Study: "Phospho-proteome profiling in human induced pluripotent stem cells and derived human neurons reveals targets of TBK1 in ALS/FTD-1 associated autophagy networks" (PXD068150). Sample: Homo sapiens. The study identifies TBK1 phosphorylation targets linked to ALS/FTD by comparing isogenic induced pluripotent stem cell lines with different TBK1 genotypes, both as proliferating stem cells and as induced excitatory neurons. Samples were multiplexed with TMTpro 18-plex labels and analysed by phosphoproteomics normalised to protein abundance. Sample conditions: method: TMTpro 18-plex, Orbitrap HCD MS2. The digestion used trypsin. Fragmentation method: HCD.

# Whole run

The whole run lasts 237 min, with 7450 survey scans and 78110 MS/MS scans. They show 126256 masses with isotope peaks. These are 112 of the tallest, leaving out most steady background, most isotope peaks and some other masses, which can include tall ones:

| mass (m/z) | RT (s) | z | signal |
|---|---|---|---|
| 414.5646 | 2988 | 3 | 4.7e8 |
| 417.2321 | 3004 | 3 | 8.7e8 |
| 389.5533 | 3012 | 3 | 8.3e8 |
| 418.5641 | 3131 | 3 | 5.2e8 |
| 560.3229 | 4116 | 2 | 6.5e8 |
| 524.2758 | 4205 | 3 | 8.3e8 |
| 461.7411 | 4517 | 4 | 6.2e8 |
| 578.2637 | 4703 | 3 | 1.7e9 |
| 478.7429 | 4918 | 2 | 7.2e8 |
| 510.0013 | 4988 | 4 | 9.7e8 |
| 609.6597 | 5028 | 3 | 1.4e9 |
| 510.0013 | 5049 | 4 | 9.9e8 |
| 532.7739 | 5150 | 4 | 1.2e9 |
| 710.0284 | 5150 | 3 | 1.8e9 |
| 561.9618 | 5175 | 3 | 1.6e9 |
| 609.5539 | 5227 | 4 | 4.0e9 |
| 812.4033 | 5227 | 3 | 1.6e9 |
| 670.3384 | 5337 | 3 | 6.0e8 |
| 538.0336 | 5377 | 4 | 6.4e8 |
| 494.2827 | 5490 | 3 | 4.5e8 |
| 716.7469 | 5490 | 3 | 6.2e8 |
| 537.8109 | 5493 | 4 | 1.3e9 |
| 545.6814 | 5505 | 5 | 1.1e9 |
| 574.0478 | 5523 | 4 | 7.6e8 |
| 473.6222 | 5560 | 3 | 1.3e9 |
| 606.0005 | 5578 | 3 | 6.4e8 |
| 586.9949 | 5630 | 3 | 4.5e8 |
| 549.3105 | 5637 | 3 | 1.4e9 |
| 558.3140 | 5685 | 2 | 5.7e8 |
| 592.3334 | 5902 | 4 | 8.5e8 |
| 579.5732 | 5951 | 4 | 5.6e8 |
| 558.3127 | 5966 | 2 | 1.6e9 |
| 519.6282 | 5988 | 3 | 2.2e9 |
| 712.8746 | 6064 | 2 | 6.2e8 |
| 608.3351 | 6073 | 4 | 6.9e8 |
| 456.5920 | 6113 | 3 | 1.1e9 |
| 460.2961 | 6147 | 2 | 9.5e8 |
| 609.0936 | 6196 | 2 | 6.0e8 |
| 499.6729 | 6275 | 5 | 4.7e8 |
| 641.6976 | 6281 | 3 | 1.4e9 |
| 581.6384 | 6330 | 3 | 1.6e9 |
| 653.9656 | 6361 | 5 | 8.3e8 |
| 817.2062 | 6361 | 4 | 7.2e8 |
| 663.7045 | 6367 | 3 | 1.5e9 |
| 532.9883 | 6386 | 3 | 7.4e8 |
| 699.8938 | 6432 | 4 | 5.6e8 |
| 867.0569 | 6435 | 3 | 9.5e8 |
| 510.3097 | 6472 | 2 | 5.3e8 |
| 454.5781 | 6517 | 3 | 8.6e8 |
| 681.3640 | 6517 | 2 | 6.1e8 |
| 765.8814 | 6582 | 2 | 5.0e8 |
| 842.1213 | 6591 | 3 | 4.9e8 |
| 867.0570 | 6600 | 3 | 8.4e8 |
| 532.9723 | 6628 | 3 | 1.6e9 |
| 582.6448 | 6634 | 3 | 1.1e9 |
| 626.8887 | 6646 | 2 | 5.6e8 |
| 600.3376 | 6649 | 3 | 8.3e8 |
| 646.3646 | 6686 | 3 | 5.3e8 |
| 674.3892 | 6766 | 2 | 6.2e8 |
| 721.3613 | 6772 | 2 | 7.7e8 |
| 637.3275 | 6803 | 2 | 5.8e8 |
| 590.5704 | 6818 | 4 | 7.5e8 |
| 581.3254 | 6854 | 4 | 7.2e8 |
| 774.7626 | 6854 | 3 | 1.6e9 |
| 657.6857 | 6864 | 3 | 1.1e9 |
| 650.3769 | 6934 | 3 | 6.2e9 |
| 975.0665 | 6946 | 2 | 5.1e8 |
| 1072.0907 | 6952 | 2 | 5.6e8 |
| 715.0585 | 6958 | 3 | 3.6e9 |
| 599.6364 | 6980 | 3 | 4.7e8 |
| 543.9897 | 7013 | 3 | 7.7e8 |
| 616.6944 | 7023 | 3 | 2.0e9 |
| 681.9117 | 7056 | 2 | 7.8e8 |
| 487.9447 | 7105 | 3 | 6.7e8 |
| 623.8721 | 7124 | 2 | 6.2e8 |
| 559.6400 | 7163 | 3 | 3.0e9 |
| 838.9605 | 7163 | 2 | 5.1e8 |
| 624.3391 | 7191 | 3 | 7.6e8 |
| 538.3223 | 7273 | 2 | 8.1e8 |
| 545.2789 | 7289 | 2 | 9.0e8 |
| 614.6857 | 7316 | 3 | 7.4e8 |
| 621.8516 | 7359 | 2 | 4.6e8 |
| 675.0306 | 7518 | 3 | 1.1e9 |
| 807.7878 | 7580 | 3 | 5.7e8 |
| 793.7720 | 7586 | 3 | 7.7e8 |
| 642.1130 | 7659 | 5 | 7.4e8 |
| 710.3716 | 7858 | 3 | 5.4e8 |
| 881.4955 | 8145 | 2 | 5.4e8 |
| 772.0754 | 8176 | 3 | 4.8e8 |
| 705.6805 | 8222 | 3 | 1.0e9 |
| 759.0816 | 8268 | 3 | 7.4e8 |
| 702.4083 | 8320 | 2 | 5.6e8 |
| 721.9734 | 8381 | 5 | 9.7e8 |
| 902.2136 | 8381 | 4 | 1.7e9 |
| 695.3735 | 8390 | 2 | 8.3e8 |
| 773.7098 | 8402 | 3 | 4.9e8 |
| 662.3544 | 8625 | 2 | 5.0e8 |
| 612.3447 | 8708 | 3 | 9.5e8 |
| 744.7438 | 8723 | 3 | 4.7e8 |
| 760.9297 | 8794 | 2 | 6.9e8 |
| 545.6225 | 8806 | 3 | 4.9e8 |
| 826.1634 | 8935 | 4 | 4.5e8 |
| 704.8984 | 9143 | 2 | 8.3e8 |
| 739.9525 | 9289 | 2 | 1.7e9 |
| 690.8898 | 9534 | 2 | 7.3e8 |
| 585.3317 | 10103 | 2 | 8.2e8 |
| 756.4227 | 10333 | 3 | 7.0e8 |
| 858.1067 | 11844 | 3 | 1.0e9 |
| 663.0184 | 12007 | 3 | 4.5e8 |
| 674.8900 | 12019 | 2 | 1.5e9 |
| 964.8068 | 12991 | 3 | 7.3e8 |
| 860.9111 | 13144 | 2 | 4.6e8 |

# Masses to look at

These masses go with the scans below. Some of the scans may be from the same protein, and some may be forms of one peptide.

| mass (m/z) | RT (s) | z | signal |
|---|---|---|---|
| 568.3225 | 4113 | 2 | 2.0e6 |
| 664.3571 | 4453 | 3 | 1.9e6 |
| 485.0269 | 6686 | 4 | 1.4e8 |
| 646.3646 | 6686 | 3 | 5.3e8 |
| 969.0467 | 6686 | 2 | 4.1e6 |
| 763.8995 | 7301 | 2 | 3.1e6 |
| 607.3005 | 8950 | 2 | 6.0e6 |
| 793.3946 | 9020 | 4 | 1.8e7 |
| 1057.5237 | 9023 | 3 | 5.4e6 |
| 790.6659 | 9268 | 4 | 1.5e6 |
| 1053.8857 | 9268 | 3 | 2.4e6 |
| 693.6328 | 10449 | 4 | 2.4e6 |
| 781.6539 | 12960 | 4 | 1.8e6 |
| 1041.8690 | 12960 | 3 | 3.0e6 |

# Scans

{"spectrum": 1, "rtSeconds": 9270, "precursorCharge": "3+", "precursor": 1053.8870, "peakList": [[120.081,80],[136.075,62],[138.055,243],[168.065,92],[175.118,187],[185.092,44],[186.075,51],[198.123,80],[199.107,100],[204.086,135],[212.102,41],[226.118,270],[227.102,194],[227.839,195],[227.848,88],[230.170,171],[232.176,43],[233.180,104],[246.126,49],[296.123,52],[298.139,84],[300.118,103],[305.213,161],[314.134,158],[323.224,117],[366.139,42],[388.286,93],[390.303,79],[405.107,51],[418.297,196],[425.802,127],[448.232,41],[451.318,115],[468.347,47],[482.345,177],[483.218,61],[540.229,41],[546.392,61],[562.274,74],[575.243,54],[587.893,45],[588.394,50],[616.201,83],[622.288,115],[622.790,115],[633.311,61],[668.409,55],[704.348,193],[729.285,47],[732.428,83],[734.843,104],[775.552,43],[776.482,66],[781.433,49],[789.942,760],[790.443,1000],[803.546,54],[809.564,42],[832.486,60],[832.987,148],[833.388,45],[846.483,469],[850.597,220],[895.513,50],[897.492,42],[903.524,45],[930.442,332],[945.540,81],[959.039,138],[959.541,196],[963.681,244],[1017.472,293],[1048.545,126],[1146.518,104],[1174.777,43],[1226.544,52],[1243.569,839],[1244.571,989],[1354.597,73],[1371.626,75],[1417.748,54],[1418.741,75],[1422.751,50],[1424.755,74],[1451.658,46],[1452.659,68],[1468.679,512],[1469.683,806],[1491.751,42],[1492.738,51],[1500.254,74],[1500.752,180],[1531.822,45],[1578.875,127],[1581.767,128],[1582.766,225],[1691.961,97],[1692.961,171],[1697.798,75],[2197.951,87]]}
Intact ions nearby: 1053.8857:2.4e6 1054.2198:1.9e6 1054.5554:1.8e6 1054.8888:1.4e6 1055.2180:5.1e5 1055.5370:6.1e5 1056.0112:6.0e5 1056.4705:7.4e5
Leading candidate: [+304.2071]-LK[+304.2071]LPNC[+57.0215]EDLPQPESPEAANC[+57.0215]IR
Estimated confidence: near certain, 99%
Source protein: Inactive tyrosine-protein kinase transmembrane receptor ROR1 (ROR1, Q01973)
Peak assignments:
175.12,y(1)
185.09,internal-SP
198.12,internal-PQ-28
199.11,internal-PE-28
212.10,internal-PN
226.12,internal-PQ
227.10,internal-PE
296.12,internal-PES-18
298.14,internal-PEA
305.21,intact tag
314.13,internal-PES
390.30,a(1)
405.11,internal-C[+57.0215]ED
418.30,b(1)
425.80,b(2)^2
448.23,y(3)
482.35,b(3)^2
483.22,internal-PEAAN
540.23,internal-PESPE
546.39,internal-K[+304.2071]L
562.27,y(4)
587.89,b(5)^2
588.39,b(5)^2 M+1
616.20,internal-PNC[+57.0215]ED
622.29,y(11)^2
622.79,y(11)^2 M+1
633.31,y(5)
704.35,y(6)
729.29,internal-PNC[+57.0215]EDL
732.43,b(7)^2
734.84,y(13)^2
781.43,b(8)-17^2
789.94,b(8)^2
790.44,b(8)^2 M+1
833.39,y(7)
846.48,b(9)^2
850.60,b(2)
930.44,y(8)
959.04,b(11)^2
959.54,b(11)^2 M+1
963.68,b(3)
1017.47,y(9)
1146.52,y(10)
1174.78,b(5)
1226.54,y(11)-17
1243.57,y(11)
1244.57,y(11) M+1
1354.60,y(12)-17
1371.63,y(12)
1451.66,y(13)-17
1452.66,y(13)-17 M+1
1468.68,y(13)
1469.68,y(13) M+1
1578.88,b(8)
1581.77,y(14)
1582.77,y(14) M+1
1691.96,b(9)
1692.96,b(9) M+1

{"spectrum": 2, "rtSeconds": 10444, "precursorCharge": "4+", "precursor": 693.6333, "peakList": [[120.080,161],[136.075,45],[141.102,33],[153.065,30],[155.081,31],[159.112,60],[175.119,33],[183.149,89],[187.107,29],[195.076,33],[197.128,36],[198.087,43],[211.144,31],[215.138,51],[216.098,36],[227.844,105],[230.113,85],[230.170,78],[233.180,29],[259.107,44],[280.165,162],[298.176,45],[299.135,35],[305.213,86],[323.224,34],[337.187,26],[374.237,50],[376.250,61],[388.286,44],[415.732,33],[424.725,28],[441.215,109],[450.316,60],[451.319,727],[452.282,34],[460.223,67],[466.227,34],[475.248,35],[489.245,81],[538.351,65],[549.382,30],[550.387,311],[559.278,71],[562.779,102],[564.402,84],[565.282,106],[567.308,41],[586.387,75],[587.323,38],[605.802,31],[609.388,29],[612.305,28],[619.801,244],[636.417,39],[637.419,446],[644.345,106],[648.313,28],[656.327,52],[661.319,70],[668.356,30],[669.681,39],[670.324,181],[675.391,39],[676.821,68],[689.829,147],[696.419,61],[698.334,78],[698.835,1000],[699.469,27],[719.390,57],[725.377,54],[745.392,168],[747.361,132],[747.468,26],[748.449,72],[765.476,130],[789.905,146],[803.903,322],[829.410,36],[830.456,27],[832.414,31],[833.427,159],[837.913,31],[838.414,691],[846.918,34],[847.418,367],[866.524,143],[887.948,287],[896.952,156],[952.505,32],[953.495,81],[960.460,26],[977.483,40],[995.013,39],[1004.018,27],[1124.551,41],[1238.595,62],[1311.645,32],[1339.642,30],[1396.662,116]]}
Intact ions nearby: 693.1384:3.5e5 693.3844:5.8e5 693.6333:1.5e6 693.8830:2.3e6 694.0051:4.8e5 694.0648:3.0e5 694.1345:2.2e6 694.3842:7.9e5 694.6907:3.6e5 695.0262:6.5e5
Leading candidate: [+304.2071]-REEEEFNTGPLSVLTQSVK[+304.2071]
Estimated confidence: near certain, 99%
Source protein: Small nuclear ribonucleoprotein Sm D2 (SNRPD2, P62316)
Peak assignments:
120.08,immonium F
155.08,internal-GP
159.11,internal-SV-28
183.15,internal-PL-28
187.11,internal-SV
197.13,internal-LT-18
198.09,internal-NT-18
211.14,internal-PL
215.14,internal-LT
216.10,internal-NT
230.11,internal-TQ
280.17,internal-PLS-18
298.18,internal-PLS
305.21,intact tag
374.24,y(4)-18^2
424.73,b(4)^2
451.32,y(1)
489.25,b(5)^2
550.39,y(2)
562.78,b(6)^2
619.80,b(7)^2
637.42,y(3)
661.32,b(8)-18^2
670.32,b(8)^2
689.83,b(9)-18^2
698.84,b(9)^2
747.36,b(10)^2
747.47,y(4)-18
748.45,y(4)-17
765.48,y(4)
803.90,b(11)^2
838.41,b(12)-18^2
847.42,b(12)^2
866.52,y(5)
887.95,b(13)-18^2
896.95,b(13)^2
953.50,b(14)^2
960.46,b(5)-17
977.48,b(5)
995.01,b(15)-18^2
1004.02,b(15)^2
1124.55,b(6)
1238.60,b(7)
1311.65,a(8)
1339.64,b(8)
1396.66,b(9)
Probable co-eluting peptide: [+304.2071]-LGEDNINVVEGNEQFISASK[+304.2071] [z=4] - y(2) 538.35, y(3) 609.39, y(4) 696.42, b(4) 719.39, b(5) 833.43

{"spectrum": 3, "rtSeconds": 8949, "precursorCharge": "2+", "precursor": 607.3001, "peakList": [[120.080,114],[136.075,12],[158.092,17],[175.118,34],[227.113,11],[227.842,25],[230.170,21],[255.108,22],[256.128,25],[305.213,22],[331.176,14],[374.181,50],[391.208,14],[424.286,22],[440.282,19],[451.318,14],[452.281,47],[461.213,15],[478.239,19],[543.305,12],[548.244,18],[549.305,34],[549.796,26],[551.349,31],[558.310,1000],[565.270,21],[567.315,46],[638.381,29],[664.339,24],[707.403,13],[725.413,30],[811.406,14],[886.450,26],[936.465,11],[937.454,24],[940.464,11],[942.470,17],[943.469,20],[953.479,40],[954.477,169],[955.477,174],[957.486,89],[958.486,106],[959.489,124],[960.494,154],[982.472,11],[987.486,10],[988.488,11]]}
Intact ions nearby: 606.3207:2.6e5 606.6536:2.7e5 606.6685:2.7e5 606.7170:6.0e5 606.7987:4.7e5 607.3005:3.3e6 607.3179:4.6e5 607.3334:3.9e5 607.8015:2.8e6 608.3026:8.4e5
Leading candidate: [+304.2071]-FVSSFS[+79.9663]R
Estimated confidence: very likely, 95%
Source protein: Pleckstrin homology domain-containing family G member 3 (PLEKHG3, A1L390)
Peak assignments:
120.08,immonium F
158.09,y(1)-17
175.12,y(1)
305.21,intact tag
391.21,y(3)-98
424.29,a(1)
452.28,b(1)
478.24,y(4)-98
551.35,b(2)
558.31,precursor-98^2
565.27,y(5)-98
638.38,b(3)
664.34,y(6)-98
707.40,b(4)-18
725.41,b(4)

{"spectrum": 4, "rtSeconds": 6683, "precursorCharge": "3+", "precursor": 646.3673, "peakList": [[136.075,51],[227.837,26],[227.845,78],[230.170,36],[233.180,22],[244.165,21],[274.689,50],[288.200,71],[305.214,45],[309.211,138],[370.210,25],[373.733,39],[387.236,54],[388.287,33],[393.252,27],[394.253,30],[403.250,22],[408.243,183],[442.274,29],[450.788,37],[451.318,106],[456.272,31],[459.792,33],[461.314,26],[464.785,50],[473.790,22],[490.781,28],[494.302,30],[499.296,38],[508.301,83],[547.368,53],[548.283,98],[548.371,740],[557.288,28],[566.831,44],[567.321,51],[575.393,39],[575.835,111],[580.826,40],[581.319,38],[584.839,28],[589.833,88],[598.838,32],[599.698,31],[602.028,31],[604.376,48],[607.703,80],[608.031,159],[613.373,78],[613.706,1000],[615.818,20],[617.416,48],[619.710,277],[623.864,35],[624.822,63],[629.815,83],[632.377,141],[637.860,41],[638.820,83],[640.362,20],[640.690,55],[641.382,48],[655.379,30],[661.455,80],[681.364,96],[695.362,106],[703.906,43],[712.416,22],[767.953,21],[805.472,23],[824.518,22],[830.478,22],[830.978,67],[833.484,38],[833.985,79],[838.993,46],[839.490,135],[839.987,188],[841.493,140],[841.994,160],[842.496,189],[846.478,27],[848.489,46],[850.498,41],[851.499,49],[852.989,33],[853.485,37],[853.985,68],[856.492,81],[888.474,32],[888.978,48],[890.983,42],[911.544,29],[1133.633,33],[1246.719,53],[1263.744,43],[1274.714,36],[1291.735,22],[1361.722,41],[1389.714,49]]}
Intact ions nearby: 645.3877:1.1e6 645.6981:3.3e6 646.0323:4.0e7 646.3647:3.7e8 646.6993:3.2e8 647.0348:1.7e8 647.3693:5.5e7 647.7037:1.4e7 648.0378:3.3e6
Leading candidate: [+304.2071]-RRES[+79.9663]LSYIPK[+304.2071]
Estimated confidence: near certain, 98%
Source protein: Pleckstrin homology domain-containing family G member 3 (PLEKHG3, A1L390)
Peak assignments:
136.08,immonium Y
274.69,y(2)^2
305.21,intact tag
309.21,b(2)^2
373.73,b(3)^2
408.24,b(4)-98^2
451.32,y(1)
461.31,b(1)
464.79,b(5)-98^2
508.30,b(6)-98^2
548.28,b(6)-18^2
548.37,y(2)
557.29,b(6)^2
589.83,b(7)-98^2
613.71,precursor-98^3
617.42,b(2)
629.82,b(7)-18^2
638.82,b(7)^2
640.36,precursor-18^3
640.69,precursor-17^3
661.46,y(3)
695.36,b(8)^2
824.52,y(4)
911.54,y(5)
1291.74,b(8)-98
1361.72,a(8)
1389.71,b(8)

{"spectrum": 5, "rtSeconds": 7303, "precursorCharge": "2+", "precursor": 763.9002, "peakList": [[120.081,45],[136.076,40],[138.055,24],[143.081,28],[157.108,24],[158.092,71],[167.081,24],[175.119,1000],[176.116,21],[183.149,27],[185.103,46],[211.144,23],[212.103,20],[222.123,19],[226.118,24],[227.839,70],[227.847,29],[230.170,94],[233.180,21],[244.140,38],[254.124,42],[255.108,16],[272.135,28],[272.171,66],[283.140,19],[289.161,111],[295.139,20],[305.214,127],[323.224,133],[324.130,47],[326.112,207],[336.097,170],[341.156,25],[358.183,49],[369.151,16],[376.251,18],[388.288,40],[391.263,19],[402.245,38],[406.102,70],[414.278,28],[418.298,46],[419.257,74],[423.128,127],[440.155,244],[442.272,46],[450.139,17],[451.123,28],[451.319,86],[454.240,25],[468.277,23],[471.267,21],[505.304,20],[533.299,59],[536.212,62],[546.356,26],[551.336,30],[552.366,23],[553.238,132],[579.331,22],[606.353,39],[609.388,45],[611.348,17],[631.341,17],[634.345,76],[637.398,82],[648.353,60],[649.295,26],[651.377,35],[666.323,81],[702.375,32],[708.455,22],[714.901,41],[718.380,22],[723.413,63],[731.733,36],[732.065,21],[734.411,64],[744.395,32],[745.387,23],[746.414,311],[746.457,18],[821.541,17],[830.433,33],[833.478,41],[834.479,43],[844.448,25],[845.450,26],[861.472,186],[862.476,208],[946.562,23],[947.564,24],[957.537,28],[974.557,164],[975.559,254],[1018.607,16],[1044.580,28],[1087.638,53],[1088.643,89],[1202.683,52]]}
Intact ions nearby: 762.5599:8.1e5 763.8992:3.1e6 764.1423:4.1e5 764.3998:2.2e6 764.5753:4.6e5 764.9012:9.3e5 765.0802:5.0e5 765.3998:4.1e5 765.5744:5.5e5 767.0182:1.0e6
Leading candidate: [+304.2071]-NNTQVLINC[+47.9847]R
Estimated confidence: very likely, 90%
Source protein: Small nuclear ribonucleoprotein Sm D2 (SNRPD2, P62316)
Peak assignments:
157.11,y(1)-18
158.09,y(1)-17
175.12,y(1)
305.21,intact tag
326.11,y(2)
391.26,a(1)
419.26,b(1)
423.13,y(3)-17
440.16,y(3)
505.30,a(2)
533.30,b(2)
536.21,y(4)-17
553.24,y(4)
606.35,a(3)
634.35,b(3)
649.30,y(5)-17
666.32,y(5)
744.40,b(4)-18
833.48,a(5)
834.48,a(5) M+1
844.45,b(5)-17
845.45,b(5)-17 M+1
861.47,b(5)
946.56,a(6)
947.56,a(6) M+1
957.54,b(6)-17
974.56,b(6)
1087.64,b(7)

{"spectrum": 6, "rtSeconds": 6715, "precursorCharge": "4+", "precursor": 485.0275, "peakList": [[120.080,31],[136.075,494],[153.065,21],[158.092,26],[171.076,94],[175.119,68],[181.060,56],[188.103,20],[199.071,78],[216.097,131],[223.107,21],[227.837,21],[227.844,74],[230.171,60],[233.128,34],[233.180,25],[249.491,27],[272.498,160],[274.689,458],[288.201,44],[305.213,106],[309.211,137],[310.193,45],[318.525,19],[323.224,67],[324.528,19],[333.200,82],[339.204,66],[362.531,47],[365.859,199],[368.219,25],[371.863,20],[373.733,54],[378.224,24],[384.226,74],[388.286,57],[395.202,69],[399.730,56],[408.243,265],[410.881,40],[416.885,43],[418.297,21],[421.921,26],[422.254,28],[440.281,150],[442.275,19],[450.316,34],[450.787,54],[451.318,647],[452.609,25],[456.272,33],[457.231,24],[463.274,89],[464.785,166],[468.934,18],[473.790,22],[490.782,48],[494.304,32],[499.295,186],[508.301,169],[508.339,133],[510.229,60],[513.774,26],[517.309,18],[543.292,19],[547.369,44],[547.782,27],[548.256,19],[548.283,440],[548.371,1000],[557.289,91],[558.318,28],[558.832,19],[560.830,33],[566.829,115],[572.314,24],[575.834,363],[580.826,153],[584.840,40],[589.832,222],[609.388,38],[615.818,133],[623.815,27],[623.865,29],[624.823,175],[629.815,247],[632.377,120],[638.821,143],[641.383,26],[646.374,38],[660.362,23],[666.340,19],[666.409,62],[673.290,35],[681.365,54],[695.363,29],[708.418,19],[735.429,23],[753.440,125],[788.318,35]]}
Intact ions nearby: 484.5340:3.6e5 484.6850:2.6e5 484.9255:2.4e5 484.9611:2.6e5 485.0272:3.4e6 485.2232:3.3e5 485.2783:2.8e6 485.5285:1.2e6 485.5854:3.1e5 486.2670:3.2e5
The same neutral mass as scan 4, at another charge. The peaks in common include scan 4's b(2)^2, b(3)^2, b(6)^2, b(7)^2, b(8)^2, y(1), y(2) and y(2)^2.
Leading candidate: [+304.2071]-RRES[+79.9663]LSYIPK[+304.2071]
Estimated confidence: near certain, 99%
Source protein: Pleckstrin homology domain-containing family G member 3 (PLEKHG3, A1L390)
Peak assignments:
136.08,immonium Y
249.49,b(3)^3
274.69,y(2)^2
305.21,intact tag
309.21,b(2)^2
371.86,b(6)^3
373.73,b(3)^2
408.24,b(4)-98^2
451.32,y(1)
457.23,b(4)^2
464.79,b(5)-98^2
508.30,b(6)-98^2
513.77,b(5)^2
548.28,b(6)-18^2
548.37,y(2)
557.29,b(6)^2
589.83,b(7)-98^2
629.82,b(7)-18^2
638.82,b(7)^2
646.37,b(8)-98^2
695.36,b(8)^2

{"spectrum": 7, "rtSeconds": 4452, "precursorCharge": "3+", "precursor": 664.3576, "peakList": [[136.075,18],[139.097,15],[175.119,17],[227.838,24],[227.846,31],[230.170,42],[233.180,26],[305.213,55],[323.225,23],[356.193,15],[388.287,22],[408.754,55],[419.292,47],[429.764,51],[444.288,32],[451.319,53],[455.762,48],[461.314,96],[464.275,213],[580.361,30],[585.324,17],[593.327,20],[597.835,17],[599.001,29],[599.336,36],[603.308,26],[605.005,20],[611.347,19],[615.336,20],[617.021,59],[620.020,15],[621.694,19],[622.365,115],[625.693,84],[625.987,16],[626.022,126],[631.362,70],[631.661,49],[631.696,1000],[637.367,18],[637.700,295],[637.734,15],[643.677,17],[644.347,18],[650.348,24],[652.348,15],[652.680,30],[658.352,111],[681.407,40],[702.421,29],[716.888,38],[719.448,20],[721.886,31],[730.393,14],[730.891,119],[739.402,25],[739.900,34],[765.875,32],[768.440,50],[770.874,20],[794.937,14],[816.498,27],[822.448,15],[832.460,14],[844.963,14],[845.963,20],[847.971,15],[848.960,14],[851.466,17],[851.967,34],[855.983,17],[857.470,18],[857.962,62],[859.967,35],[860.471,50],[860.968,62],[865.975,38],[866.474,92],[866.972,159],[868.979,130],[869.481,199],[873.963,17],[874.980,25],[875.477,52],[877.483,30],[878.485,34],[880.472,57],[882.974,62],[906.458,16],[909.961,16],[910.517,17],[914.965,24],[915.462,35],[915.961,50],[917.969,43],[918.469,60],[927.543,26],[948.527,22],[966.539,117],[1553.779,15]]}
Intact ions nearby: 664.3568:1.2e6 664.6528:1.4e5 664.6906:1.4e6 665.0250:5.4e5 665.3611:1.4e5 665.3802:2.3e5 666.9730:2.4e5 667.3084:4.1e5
Leading candidate: [+304.2071]-RPSGRS[+79.9663]PTSTEK[+304.2071]
Estimated confidence: near certain, 99%
Source protein: Pleckstrin homology domain-containing family G member 3 (PLEKHG3, A1L390)
Peak assignments:
305.21,intact tag
429.76,b(5)^2
451.32,y(1)
461.31,b(1)
464.28,b(6)-98^2
580.36,y(2)
603.31,b(8)-18^2
631.70,precursor-98^3
658.35,precursor-18^3
681.41,y(3)
702.42,b(4)
716.89,y(11)-98^2
721.89,b(11)-98^2
765.88,y(11)^2
768.44,y(4)
770.87,b(11)^2
869.48,y(5)
927.54,b(6)-98
948.53,y(6)-18
966.54,y(6)

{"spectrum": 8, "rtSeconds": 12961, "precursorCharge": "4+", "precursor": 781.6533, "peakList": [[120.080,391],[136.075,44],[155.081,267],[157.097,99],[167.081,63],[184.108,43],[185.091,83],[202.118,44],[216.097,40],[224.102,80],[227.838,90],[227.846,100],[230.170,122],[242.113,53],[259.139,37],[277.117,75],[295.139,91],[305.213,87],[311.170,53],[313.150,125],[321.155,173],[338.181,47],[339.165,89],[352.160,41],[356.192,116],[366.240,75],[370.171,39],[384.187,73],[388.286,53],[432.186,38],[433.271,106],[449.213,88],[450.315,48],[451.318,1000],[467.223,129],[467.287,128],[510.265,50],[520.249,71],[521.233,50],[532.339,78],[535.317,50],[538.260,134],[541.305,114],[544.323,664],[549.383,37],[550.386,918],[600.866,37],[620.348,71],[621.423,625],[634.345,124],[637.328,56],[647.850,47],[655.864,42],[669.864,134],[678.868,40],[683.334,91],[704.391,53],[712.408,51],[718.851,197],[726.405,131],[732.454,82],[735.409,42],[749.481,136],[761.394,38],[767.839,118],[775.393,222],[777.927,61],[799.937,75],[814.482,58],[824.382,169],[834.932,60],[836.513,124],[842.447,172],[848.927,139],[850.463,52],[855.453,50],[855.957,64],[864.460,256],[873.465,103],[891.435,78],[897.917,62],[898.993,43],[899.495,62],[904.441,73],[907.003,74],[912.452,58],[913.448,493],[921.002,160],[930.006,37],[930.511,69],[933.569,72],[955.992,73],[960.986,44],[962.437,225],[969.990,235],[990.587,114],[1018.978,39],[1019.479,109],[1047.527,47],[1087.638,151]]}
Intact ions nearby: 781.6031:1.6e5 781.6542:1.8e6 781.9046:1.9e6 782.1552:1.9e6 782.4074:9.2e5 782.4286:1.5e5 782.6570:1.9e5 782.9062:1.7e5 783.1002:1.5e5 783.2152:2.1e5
Leading candidate: [+304.2071]-QVGS[+79.9663]RPTS[+79.9663]WALFELPGPSQAVK[+304.2071]
Estimated confidence: toss-up, 60%
Next best: [+304.2071]-QVGS[+79.9663]RPT[+79.9663]SWALFELPGPSQAVK[+304.2071] - long shot, 30%; [+304.2071]-QVGSRPT[+79.9663]S[+79.9663]WALFELPGPSQAVK[+304.2071] - long shot, 10%
Source protein: Pleckstrin homology domain-containing family G member 3 (PLEKHG3, A1L390)
Peak assignments (top candidate):
120.08,immonium F
155.08,internal-PG
157.10,internal-VG
167.08,internal-PS-18
185.09,internal-PS
216.10,internal-SQ
224.10,internal-GPS-18
242.11,internal-GPS
277.12,internal-FE
295.14,internal-PSQ-18
305.21,intact tag
313.15,internal-PSQ
339.17,internal-PGPS
370.17,internal-GPSQ
384.19,internal-PSQA
433.27,b(1)
451.32,y(1)
467.22,internal-PGPSQ
467.29,y(6)^2
532.34,b(2)
535.32,y(8)-18^2
538.26,internal-PGPSQA
544.32,y(8)^2
550.39,y(2)
600.87,y(9)^2
621.42,y(3)
683.33,b(9)-98^2
718.85,b(10)-98^2
732.45,y(4)-17
749.48,y(4)
767.84,b(10)^2
775.39,b(11)-98^2
814.48,b(5)-98
824.38,b(11)^2
836.51,y(5)
848.93,b(12)-98^2
897.92,b(12)^2
912.45,b(5)
913.45,b(13)-98^2
933.57,y(6)
962.44,b(13)^2
969.99,b(14)-98^2
990.59,y(7)
1018.98,b(14)^2
1087.64,y(8)

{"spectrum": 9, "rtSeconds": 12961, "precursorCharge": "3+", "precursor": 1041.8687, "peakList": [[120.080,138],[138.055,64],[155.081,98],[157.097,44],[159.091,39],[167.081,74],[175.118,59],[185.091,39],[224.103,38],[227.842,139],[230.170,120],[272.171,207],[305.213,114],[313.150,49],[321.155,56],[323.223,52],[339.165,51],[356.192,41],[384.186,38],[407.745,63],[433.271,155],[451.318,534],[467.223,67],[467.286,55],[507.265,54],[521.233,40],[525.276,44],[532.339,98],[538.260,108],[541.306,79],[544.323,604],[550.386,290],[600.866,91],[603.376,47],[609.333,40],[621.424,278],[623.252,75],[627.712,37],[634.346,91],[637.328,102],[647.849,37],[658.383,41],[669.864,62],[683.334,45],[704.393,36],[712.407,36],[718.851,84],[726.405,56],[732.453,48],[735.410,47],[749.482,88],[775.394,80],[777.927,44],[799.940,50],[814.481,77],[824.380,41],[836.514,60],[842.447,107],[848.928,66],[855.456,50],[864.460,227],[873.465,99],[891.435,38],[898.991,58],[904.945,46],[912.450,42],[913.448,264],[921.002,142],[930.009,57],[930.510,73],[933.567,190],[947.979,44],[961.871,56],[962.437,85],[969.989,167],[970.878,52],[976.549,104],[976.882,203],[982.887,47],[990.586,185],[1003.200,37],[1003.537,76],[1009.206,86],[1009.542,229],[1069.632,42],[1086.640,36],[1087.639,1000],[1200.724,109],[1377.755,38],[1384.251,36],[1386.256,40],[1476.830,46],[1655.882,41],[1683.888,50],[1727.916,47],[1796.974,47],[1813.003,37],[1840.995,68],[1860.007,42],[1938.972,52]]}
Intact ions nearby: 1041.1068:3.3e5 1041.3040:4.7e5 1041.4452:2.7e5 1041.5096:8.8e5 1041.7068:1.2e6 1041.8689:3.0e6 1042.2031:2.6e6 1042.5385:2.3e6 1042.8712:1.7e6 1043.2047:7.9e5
Leading candidate: [+304.2071]-QVGS[+79.9663]RPTS[+79.9663]WALFELPGPSQAVK[+304.2071]
Estimated confidence: toss-up, 60%
Next best: [+304.2071]-QVGS[+79.9663]RPT[+79.9663]SWALFELPGPSQAVK[+304.2071] - long shot, 35%
Source protein: Pleckstrin homology domain-containing family G member 3 (PLEKHG3, A1L390)
Peak assignments (top candidate):
120.08,immonium F
155.08,internal-PG
157.10,internal-VG
159.09,immonium W
167.08,internal-PS-18
185.09,internal-PS
305.21,intact tag
313.15,internal-PSQ
339.17,internal-PGPS
384.19,internal-PSQA
407.75,b(5)-98^2
433.27,b(1)
451.32,y(1)
467.22,internal-PGPSQ
467.29,y(6)^2
532.34,b(2)
538.26,internal-PGPSQA
544.32,y(8)^2
550.39,y(2)
600.87,y(9)^2
621.42,y(3)
658.38,b(4)-98
683.33,b(9)-98^2
718.85,b(10)-98^2
732.45,y(4)-17
749.48,y(4)
775.39,b(11)-98^2
814.48,b(5)-98
824.38,b(11)^2
836.51,y(5)
848.93,b(12)-98^2
912.45,b(5)
913.45,b(13)-98^2
933.57,y(6)
962.44,b(13)^2
969.99,b(14)-98^2
990.59,y(7)
1009.21,precursor-98^3
1009.54,precursor-98^3 M+1
1069.63,y(8)-18
1087.64,y(8)
1200.72,y(9)
1476.83,y(11)
1938.97,b(14)-98

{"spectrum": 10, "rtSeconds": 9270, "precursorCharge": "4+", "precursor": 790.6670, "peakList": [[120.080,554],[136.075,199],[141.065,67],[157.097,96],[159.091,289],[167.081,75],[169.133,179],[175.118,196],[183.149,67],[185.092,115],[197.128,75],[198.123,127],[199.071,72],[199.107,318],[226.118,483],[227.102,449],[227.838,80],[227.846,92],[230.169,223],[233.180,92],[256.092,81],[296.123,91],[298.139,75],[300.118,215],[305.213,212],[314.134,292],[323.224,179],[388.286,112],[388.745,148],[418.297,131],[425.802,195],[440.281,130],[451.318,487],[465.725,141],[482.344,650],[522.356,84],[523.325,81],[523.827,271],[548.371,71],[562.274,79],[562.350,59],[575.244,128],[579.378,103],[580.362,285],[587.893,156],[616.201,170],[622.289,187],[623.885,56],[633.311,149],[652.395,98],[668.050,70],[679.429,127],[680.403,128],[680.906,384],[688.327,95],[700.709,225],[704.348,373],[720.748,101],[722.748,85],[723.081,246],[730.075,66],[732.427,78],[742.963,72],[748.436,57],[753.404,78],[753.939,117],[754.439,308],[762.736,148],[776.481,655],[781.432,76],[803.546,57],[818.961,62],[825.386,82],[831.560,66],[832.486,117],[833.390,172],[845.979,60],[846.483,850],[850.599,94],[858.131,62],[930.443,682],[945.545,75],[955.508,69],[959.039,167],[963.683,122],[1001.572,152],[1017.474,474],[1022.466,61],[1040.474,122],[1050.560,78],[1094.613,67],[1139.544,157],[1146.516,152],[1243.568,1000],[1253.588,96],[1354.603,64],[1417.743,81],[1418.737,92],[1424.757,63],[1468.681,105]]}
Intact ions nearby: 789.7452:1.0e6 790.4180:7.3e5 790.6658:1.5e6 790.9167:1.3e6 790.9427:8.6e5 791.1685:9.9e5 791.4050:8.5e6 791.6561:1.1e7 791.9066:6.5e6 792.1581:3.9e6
The same neutral mass as scan 1, at another charge and at about the same time. The peaks in common include scan 1's y(6), y(7), y(8), y(9), y(10), y(11), y(11)^2 and y(13).
Leading candidate: [+304.2071]-LK[+304.2071]LPNC[+57.0215]EDLPQPESPEAANC[+57.0215]IR
Estimated confidence: near certain, 99%
Source protein: Inactive tyrosine-protein kinase transmembrane receptor ROR1 (ROR1, Q01973)
Peak assignments:
175.12,y(1)
296.12,internal-PES-18
298.14,internal-PEA
305.21,intact tag
314.13,internal-PES
418.30,b(1)
425.80,b(2)^2
465.73,y(8)^2
482.34,b(3)^2
522.36,b(4)-17^2
562.27,y(4)
579.38,b(5)-17^2
587.89,b(5)^2
616.20,internal-PNC[+57.0215]ED
622.29,y(11)^2
633.31,y(5)
704.35,y(6)
732.43,b(7)^2
781.43,b(8)-17^2
833.39,y(7)
846.48,b(9)^2
850.60,b(2)
930.44,y(8)
959.04,b(11)^2
963.68,b(3)
1017.47,y(9)
1146.52,y(10)
1243.57,y(11)
1354.60,y(12)-17
1468.68,y(13)

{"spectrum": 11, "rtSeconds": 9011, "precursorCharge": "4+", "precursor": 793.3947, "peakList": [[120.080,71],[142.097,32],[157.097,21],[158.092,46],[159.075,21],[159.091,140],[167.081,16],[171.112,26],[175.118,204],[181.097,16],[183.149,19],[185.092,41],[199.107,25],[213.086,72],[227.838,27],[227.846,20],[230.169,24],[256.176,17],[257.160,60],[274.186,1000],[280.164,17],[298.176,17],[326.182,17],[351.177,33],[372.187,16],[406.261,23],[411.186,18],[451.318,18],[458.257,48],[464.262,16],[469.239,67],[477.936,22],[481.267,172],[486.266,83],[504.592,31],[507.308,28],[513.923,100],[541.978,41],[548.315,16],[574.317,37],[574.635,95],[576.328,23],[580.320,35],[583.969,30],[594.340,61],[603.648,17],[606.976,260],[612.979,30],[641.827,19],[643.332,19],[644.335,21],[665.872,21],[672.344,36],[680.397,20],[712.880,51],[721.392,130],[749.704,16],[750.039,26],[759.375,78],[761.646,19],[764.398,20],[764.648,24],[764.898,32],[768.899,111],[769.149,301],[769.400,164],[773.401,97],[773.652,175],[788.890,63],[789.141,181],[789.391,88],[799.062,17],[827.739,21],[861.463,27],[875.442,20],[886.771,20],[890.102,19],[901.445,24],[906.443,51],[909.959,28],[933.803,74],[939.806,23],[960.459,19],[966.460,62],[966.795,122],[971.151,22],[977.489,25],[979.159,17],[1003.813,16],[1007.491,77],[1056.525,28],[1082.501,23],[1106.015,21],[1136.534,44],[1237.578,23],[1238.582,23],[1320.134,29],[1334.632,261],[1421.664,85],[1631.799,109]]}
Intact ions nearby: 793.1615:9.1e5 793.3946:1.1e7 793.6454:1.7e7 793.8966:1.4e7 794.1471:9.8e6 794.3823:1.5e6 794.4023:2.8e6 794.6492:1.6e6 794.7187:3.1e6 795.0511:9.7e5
Leading candidate: [+304.2071]-TTSPGGRPSARS[+79.9663]PLSPTETFSWPDVR
Estimated confidence: very likely, 90%
Next best: [+304.2071]-TTSPGGRPS[+79.9663]ARSPLSPTETFSWPDVR - long shot, 5%
Source protein: Pleckstrin homology domain-containing family G member 3 (PLEKHG3, A1L390)
Peak assignments (top candidate):
120.08,immonium F
157.10,internal-SP-28
158.09,y(1)-17
159.08,internal-SA
159.09,immonium W
167.08,internal-SP-18
171.11,internal-PT-28
175.12,y(1)
181.10,internal-PT-18
185.09,internal-SP
199.11,internal-PT
213.09,internal-PD
256.18,y(2)-18
257.16,y(2)-17
274.19,y(2)
280.16,internal-PLS-18
298.18,internal-PLS
372.19,y(3)-17
406.26,b(1)
458.26,b(11)^3
469.24,y(4)-17
481.27,b(7)^2
486.27,y(4)
507.31,b(2)
513.92,b(12)^3
576.33,b(3)-18
583.97,b(14)^3
594.34,b(3)
612.98,b(15)^3
672.34,y(5)
721.39,b(12)-98^2
759.38,y(6)
768.90,precursor-98^4
769.15,precursor-98^4 M+1
769.40,precursor-98^4 M+2
788.89,precursor-18^4
789.14,precursor-17^4
789.39,precursor-17^4 M+1
875.44,b(14)^2
906.44,y(7)
909.96,b(15)-18^2
966.46,b(24)^3
966.80,b(24)^3 M+1
1007.49,y(8)
1056.53,y(19)-98^2
1136.53,y(9)
1237.58,y(10)
1238.58,y(10) M+1
1334.63,y(11)
1421.66,y(12)
1631.80,y(14)

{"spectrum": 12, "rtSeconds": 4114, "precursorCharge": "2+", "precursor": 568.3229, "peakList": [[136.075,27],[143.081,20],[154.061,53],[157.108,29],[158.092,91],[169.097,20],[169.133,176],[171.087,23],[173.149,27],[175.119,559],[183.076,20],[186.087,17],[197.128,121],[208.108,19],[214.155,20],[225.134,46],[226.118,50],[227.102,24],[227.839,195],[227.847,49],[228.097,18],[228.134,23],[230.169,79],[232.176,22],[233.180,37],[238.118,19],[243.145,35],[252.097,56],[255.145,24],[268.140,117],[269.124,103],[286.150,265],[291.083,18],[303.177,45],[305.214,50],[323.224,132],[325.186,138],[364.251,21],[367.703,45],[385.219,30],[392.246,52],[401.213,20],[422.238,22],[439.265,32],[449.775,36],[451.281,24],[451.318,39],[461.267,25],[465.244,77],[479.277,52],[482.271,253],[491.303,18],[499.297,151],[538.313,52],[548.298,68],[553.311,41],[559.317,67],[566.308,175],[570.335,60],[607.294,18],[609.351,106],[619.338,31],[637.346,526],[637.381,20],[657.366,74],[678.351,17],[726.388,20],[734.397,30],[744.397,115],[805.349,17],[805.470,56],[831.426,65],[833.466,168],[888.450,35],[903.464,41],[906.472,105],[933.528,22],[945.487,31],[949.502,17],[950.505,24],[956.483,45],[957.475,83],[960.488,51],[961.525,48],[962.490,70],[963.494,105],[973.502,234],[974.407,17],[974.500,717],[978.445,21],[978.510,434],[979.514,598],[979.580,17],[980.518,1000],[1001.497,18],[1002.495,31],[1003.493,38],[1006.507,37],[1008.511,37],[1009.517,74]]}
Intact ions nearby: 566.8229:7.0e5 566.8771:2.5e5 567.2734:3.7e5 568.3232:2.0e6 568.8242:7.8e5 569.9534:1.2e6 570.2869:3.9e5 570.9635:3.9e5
Leading candidate: [+304.2071]-SSSAPVQR
Estimated confidence: near certain, 99%
Source protein: Inactive tyrosine-protein kinase transmembrane receptor ROR1 (ROR1, Q01973)
Peak assignments:
157.11,y(1)-18
158.09,y(1)-17
175.12,y(1)
286.15,y(2)-17
303.18,y(2)
305.21,intact tag
325.19,internal-PVQ
364.25,a(1)
385.22,y(3)-17
392.25,b(1)
451.28,a(2)
461.27,b(2)-18
479.28,b(2)
482.27,y(4)-17
499.30,y(4)
538.31,a(3)
548.30,b(3)-18
553.31,y(5)-17
559.32,precursor-18^2
566.31,b(3)
570.34,y(5)
609.35,a(4)
619.34,b(4)-18
637.35,b(4)
657.37,y(6)
726.39,y(7)-18
734.40,b(5)
744.40,y(7)
805.47,a(6)
833.47,b(6)
933.53,a(7)
961.53,b(7)

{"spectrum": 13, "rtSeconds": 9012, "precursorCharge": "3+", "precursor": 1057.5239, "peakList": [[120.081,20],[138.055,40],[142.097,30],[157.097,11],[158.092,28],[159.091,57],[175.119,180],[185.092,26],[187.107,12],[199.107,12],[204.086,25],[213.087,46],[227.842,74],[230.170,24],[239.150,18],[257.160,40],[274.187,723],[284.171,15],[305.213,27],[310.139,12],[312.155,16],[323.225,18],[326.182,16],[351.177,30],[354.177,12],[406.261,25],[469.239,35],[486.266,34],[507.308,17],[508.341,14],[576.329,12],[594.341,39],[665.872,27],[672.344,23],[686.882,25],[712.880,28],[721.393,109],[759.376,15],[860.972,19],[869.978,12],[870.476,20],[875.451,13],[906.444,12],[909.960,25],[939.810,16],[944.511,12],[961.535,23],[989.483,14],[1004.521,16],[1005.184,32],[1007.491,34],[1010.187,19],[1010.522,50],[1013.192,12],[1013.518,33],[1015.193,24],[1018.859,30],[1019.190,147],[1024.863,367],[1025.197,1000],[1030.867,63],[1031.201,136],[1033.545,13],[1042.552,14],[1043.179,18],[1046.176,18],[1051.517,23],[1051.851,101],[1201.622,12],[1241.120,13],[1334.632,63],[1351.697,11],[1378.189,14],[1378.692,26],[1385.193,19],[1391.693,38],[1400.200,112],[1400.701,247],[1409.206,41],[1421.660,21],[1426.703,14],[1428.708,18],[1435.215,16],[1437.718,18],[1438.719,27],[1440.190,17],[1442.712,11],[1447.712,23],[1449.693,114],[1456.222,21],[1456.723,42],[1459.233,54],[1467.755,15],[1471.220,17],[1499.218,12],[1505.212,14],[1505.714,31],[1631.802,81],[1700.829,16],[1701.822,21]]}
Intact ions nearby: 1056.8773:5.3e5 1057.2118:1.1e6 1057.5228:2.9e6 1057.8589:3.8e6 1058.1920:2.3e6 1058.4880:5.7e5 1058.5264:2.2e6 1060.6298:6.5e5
Same neutral mass as scan 11, in a different charge state and at about the same time. Shared peaks include that scan's y(4), y(5), y(6), y(7), y(8), y(11), y(12) and y(14).
Leading candidate: [+304.2071]-TTSPGGRPSARS[+79.9663]PLSPTETFSWPDVR
Estimated confidence: near certain, 98%
Source protein: Pleckstrin homology domain-containing family G member 3 (PLEKHG3, A1L390)
Peak assignments:
120.08,immonium F
157.10,internal-SP-28
158.09,y(1)-17
159.09,immonium W
175.12,y(1)
185.09,internal-SP
199.11,internal-PT
213.09,internal-PD
257.16,y(2)-17
274.19,y(2)
305.21,intact tag
312.16,internal-PDV
406.26,b(1)
469.24,y(4)-17
486.27,y(4)
507.31,b(2)
576.33,b(3)-18
594.34,b(3)
672.34,y(5)
686.88,b(11)^2
721.39,b(12)-98^2
759.38,y(6)
869.98,b(15)-98^2
870.48,b(15)-98^2 M+1
875.45,b(14)^2
906.44,y(7)
909.96,b(15)-18^2
944.51,b(7)-17
961.54,b(7)
989.48,y(8)-18
1007.49,y(8)
1024.86,precursor-98^3
1025.20,precursor-98^3 M+1
1033.55,b(18)-98^2
1051.52,precursor-18^3
1051.85,precursor-17^3
1334.63,y(11)
1400.20,b(24)-98^2
1400.70,b(24)-98^2 M+1
1421.66,y(12)
1440.19,b(24)-18^2
1631.80,y(14)
1700.83,y(15)-98
1701.82,y(15)-98 M+1

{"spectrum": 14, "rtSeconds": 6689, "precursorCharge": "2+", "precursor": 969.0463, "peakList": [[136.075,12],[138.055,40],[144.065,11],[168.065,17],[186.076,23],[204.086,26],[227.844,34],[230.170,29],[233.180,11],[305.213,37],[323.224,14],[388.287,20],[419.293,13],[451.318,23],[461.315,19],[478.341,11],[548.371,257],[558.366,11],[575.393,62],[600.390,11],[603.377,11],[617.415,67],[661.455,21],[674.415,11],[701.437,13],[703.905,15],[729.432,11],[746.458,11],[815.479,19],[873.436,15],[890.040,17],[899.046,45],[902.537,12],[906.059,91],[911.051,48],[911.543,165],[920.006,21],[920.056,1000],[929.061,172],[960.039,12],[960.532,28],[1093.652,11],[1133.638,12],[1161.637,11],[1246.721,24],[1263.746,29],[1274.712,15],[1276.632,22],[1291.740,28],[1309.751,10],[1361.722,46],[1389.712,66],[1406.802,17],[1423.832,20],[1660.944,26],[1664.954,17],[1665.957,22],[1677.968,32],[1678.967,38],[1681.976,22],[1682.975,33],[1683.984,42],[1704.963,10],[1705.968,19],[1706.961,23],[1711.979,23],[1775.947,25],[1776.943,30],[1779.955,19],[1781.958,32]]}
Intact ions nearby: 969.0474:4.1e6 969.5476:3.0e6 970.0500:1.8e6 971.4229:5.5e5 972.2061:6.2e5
Same neutral mass as scan 4, in a different charge state and at about the same time. The peaks in common include that scan's b(1), b(2), b(8), y(1), y(2), y(3) and y(5).
Leading candidate: [+304.2071]-RRES[+79.9663]LSYIPK[+304.2071]
Estimated confidence: very likely, 95%
Source protein: Pleckstrin homology domain-containing family G member 3 (PLEKHG3, A1L390)
Peak assignments:
136.08,immonium Y
305.21,intact tag
451.32,y(1)
461.32,b(1)
548.37,y(2)
600.39,b(2)-17
617.42,b(2)
661.46,y(3)
729.43,b(3)-17
746.46,b(3)
815.48,b(4)-98
911.54,y(5)
920.06,precursor-98^2
960.04,precursor-18^2
960.53,precursor-17^2
1093.65,y(7)-98
1276.63,b(7)
1291.74,b(8)-98
1361.72,a(8)
1389.71,b(8)

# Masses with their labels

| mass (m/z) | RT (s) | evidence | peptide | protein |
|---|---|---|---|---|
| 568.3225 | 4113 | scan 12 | [+304.2071]-SSSAPVQR | ROR1 |
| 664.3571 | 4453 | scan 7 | [+304.2071]-RPSGRS[+79.9663]PTSTEK[+304.2071] | PLEKHG3 |
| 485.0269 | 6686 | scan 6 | [+304.2071]-RRES[+79.9663]LSYIPK[+304.2071] | PLEKHG3 |
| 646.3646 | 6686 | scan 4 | [+304.2071]-RRES[+79.9663]LSYIPK[+304.2071] | PLEKHG3 |
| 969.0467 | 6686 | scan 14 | [+304.2071]-RRES[+79.9663]LSYIPK[+304.2071] | PLEKHG3 |
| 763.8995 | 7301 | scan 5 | [+304.2071]-NNTQVLINC[+47.9847]R | SNRPD2 |
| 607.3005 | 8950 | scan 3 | [+304.2071]-FVSSFS[+79.9663]R | PLEKHG3 |
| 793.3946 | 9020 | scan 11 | [+304.2071]-TTSPGGRPSARS[+79.9663]PLSPTETFSWPDVR (site uncertain) | PLEKHG3 |
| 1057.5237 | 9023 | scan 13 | [+304.2071]-TTSPGGRPSARS[+79.9663]PLSPTETFSWPDVR | PLEKHG3 |
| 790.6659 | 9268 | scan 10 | [+304.2071]-LK[+304.2071]LPNC[+57.0215]EDLPQPESPEAANC[+57.0215]IR | ROR1 |
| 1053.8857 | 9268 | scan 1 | [+304.2071]-LK[+304.2071]LPNC[+57.0215]EDLPQPESPEAANC[+57.0215]IR | ROR1 |
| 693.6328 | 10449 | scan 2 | [+304.2071]-REEEEFNTGPLSVLTQSVK[+304.2071] | SNRPD2 |
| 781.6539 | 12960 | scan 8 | [+304.2071]-QVGS[+79.9663]RPTS[+79.9663]WALFELPGPSQAVK[+304.2071] (site uncertain) | PLEKHG3 |
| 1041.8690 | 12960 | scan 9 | [+304.2071]-QVGS[+79.9663]RPTS[+79.9663]WALFELPGPSQAVK[+304.2071] (site uncertain) | PLEKHG3 |

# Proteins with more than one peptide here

- Scans 1, 10 and 12: 2 peptides of Inactive tyrosine-protein kinase transmembrane receptor ROR1 (ROR1, Q01973). These scans cover residues 277-298 and 434-441 of its 937 residues.
- Scans 2 and 5: 2 peptides of Small nuclear ribonucleoprotein Sm D2 (SNRPD2, P62316). These scans cover residues 19-47 of its 118 residues.
- Scans 3, 4, 6, 7, 8, 9, 11, 13 and 14: 5 peptides of Pleckstrin homology domain-containing family G member 3 (PLEKHG3, A1L390). These scans cover residues 483-494, 609-615, 738-747, 776-797 and 1026-1051 of its 1219 residues.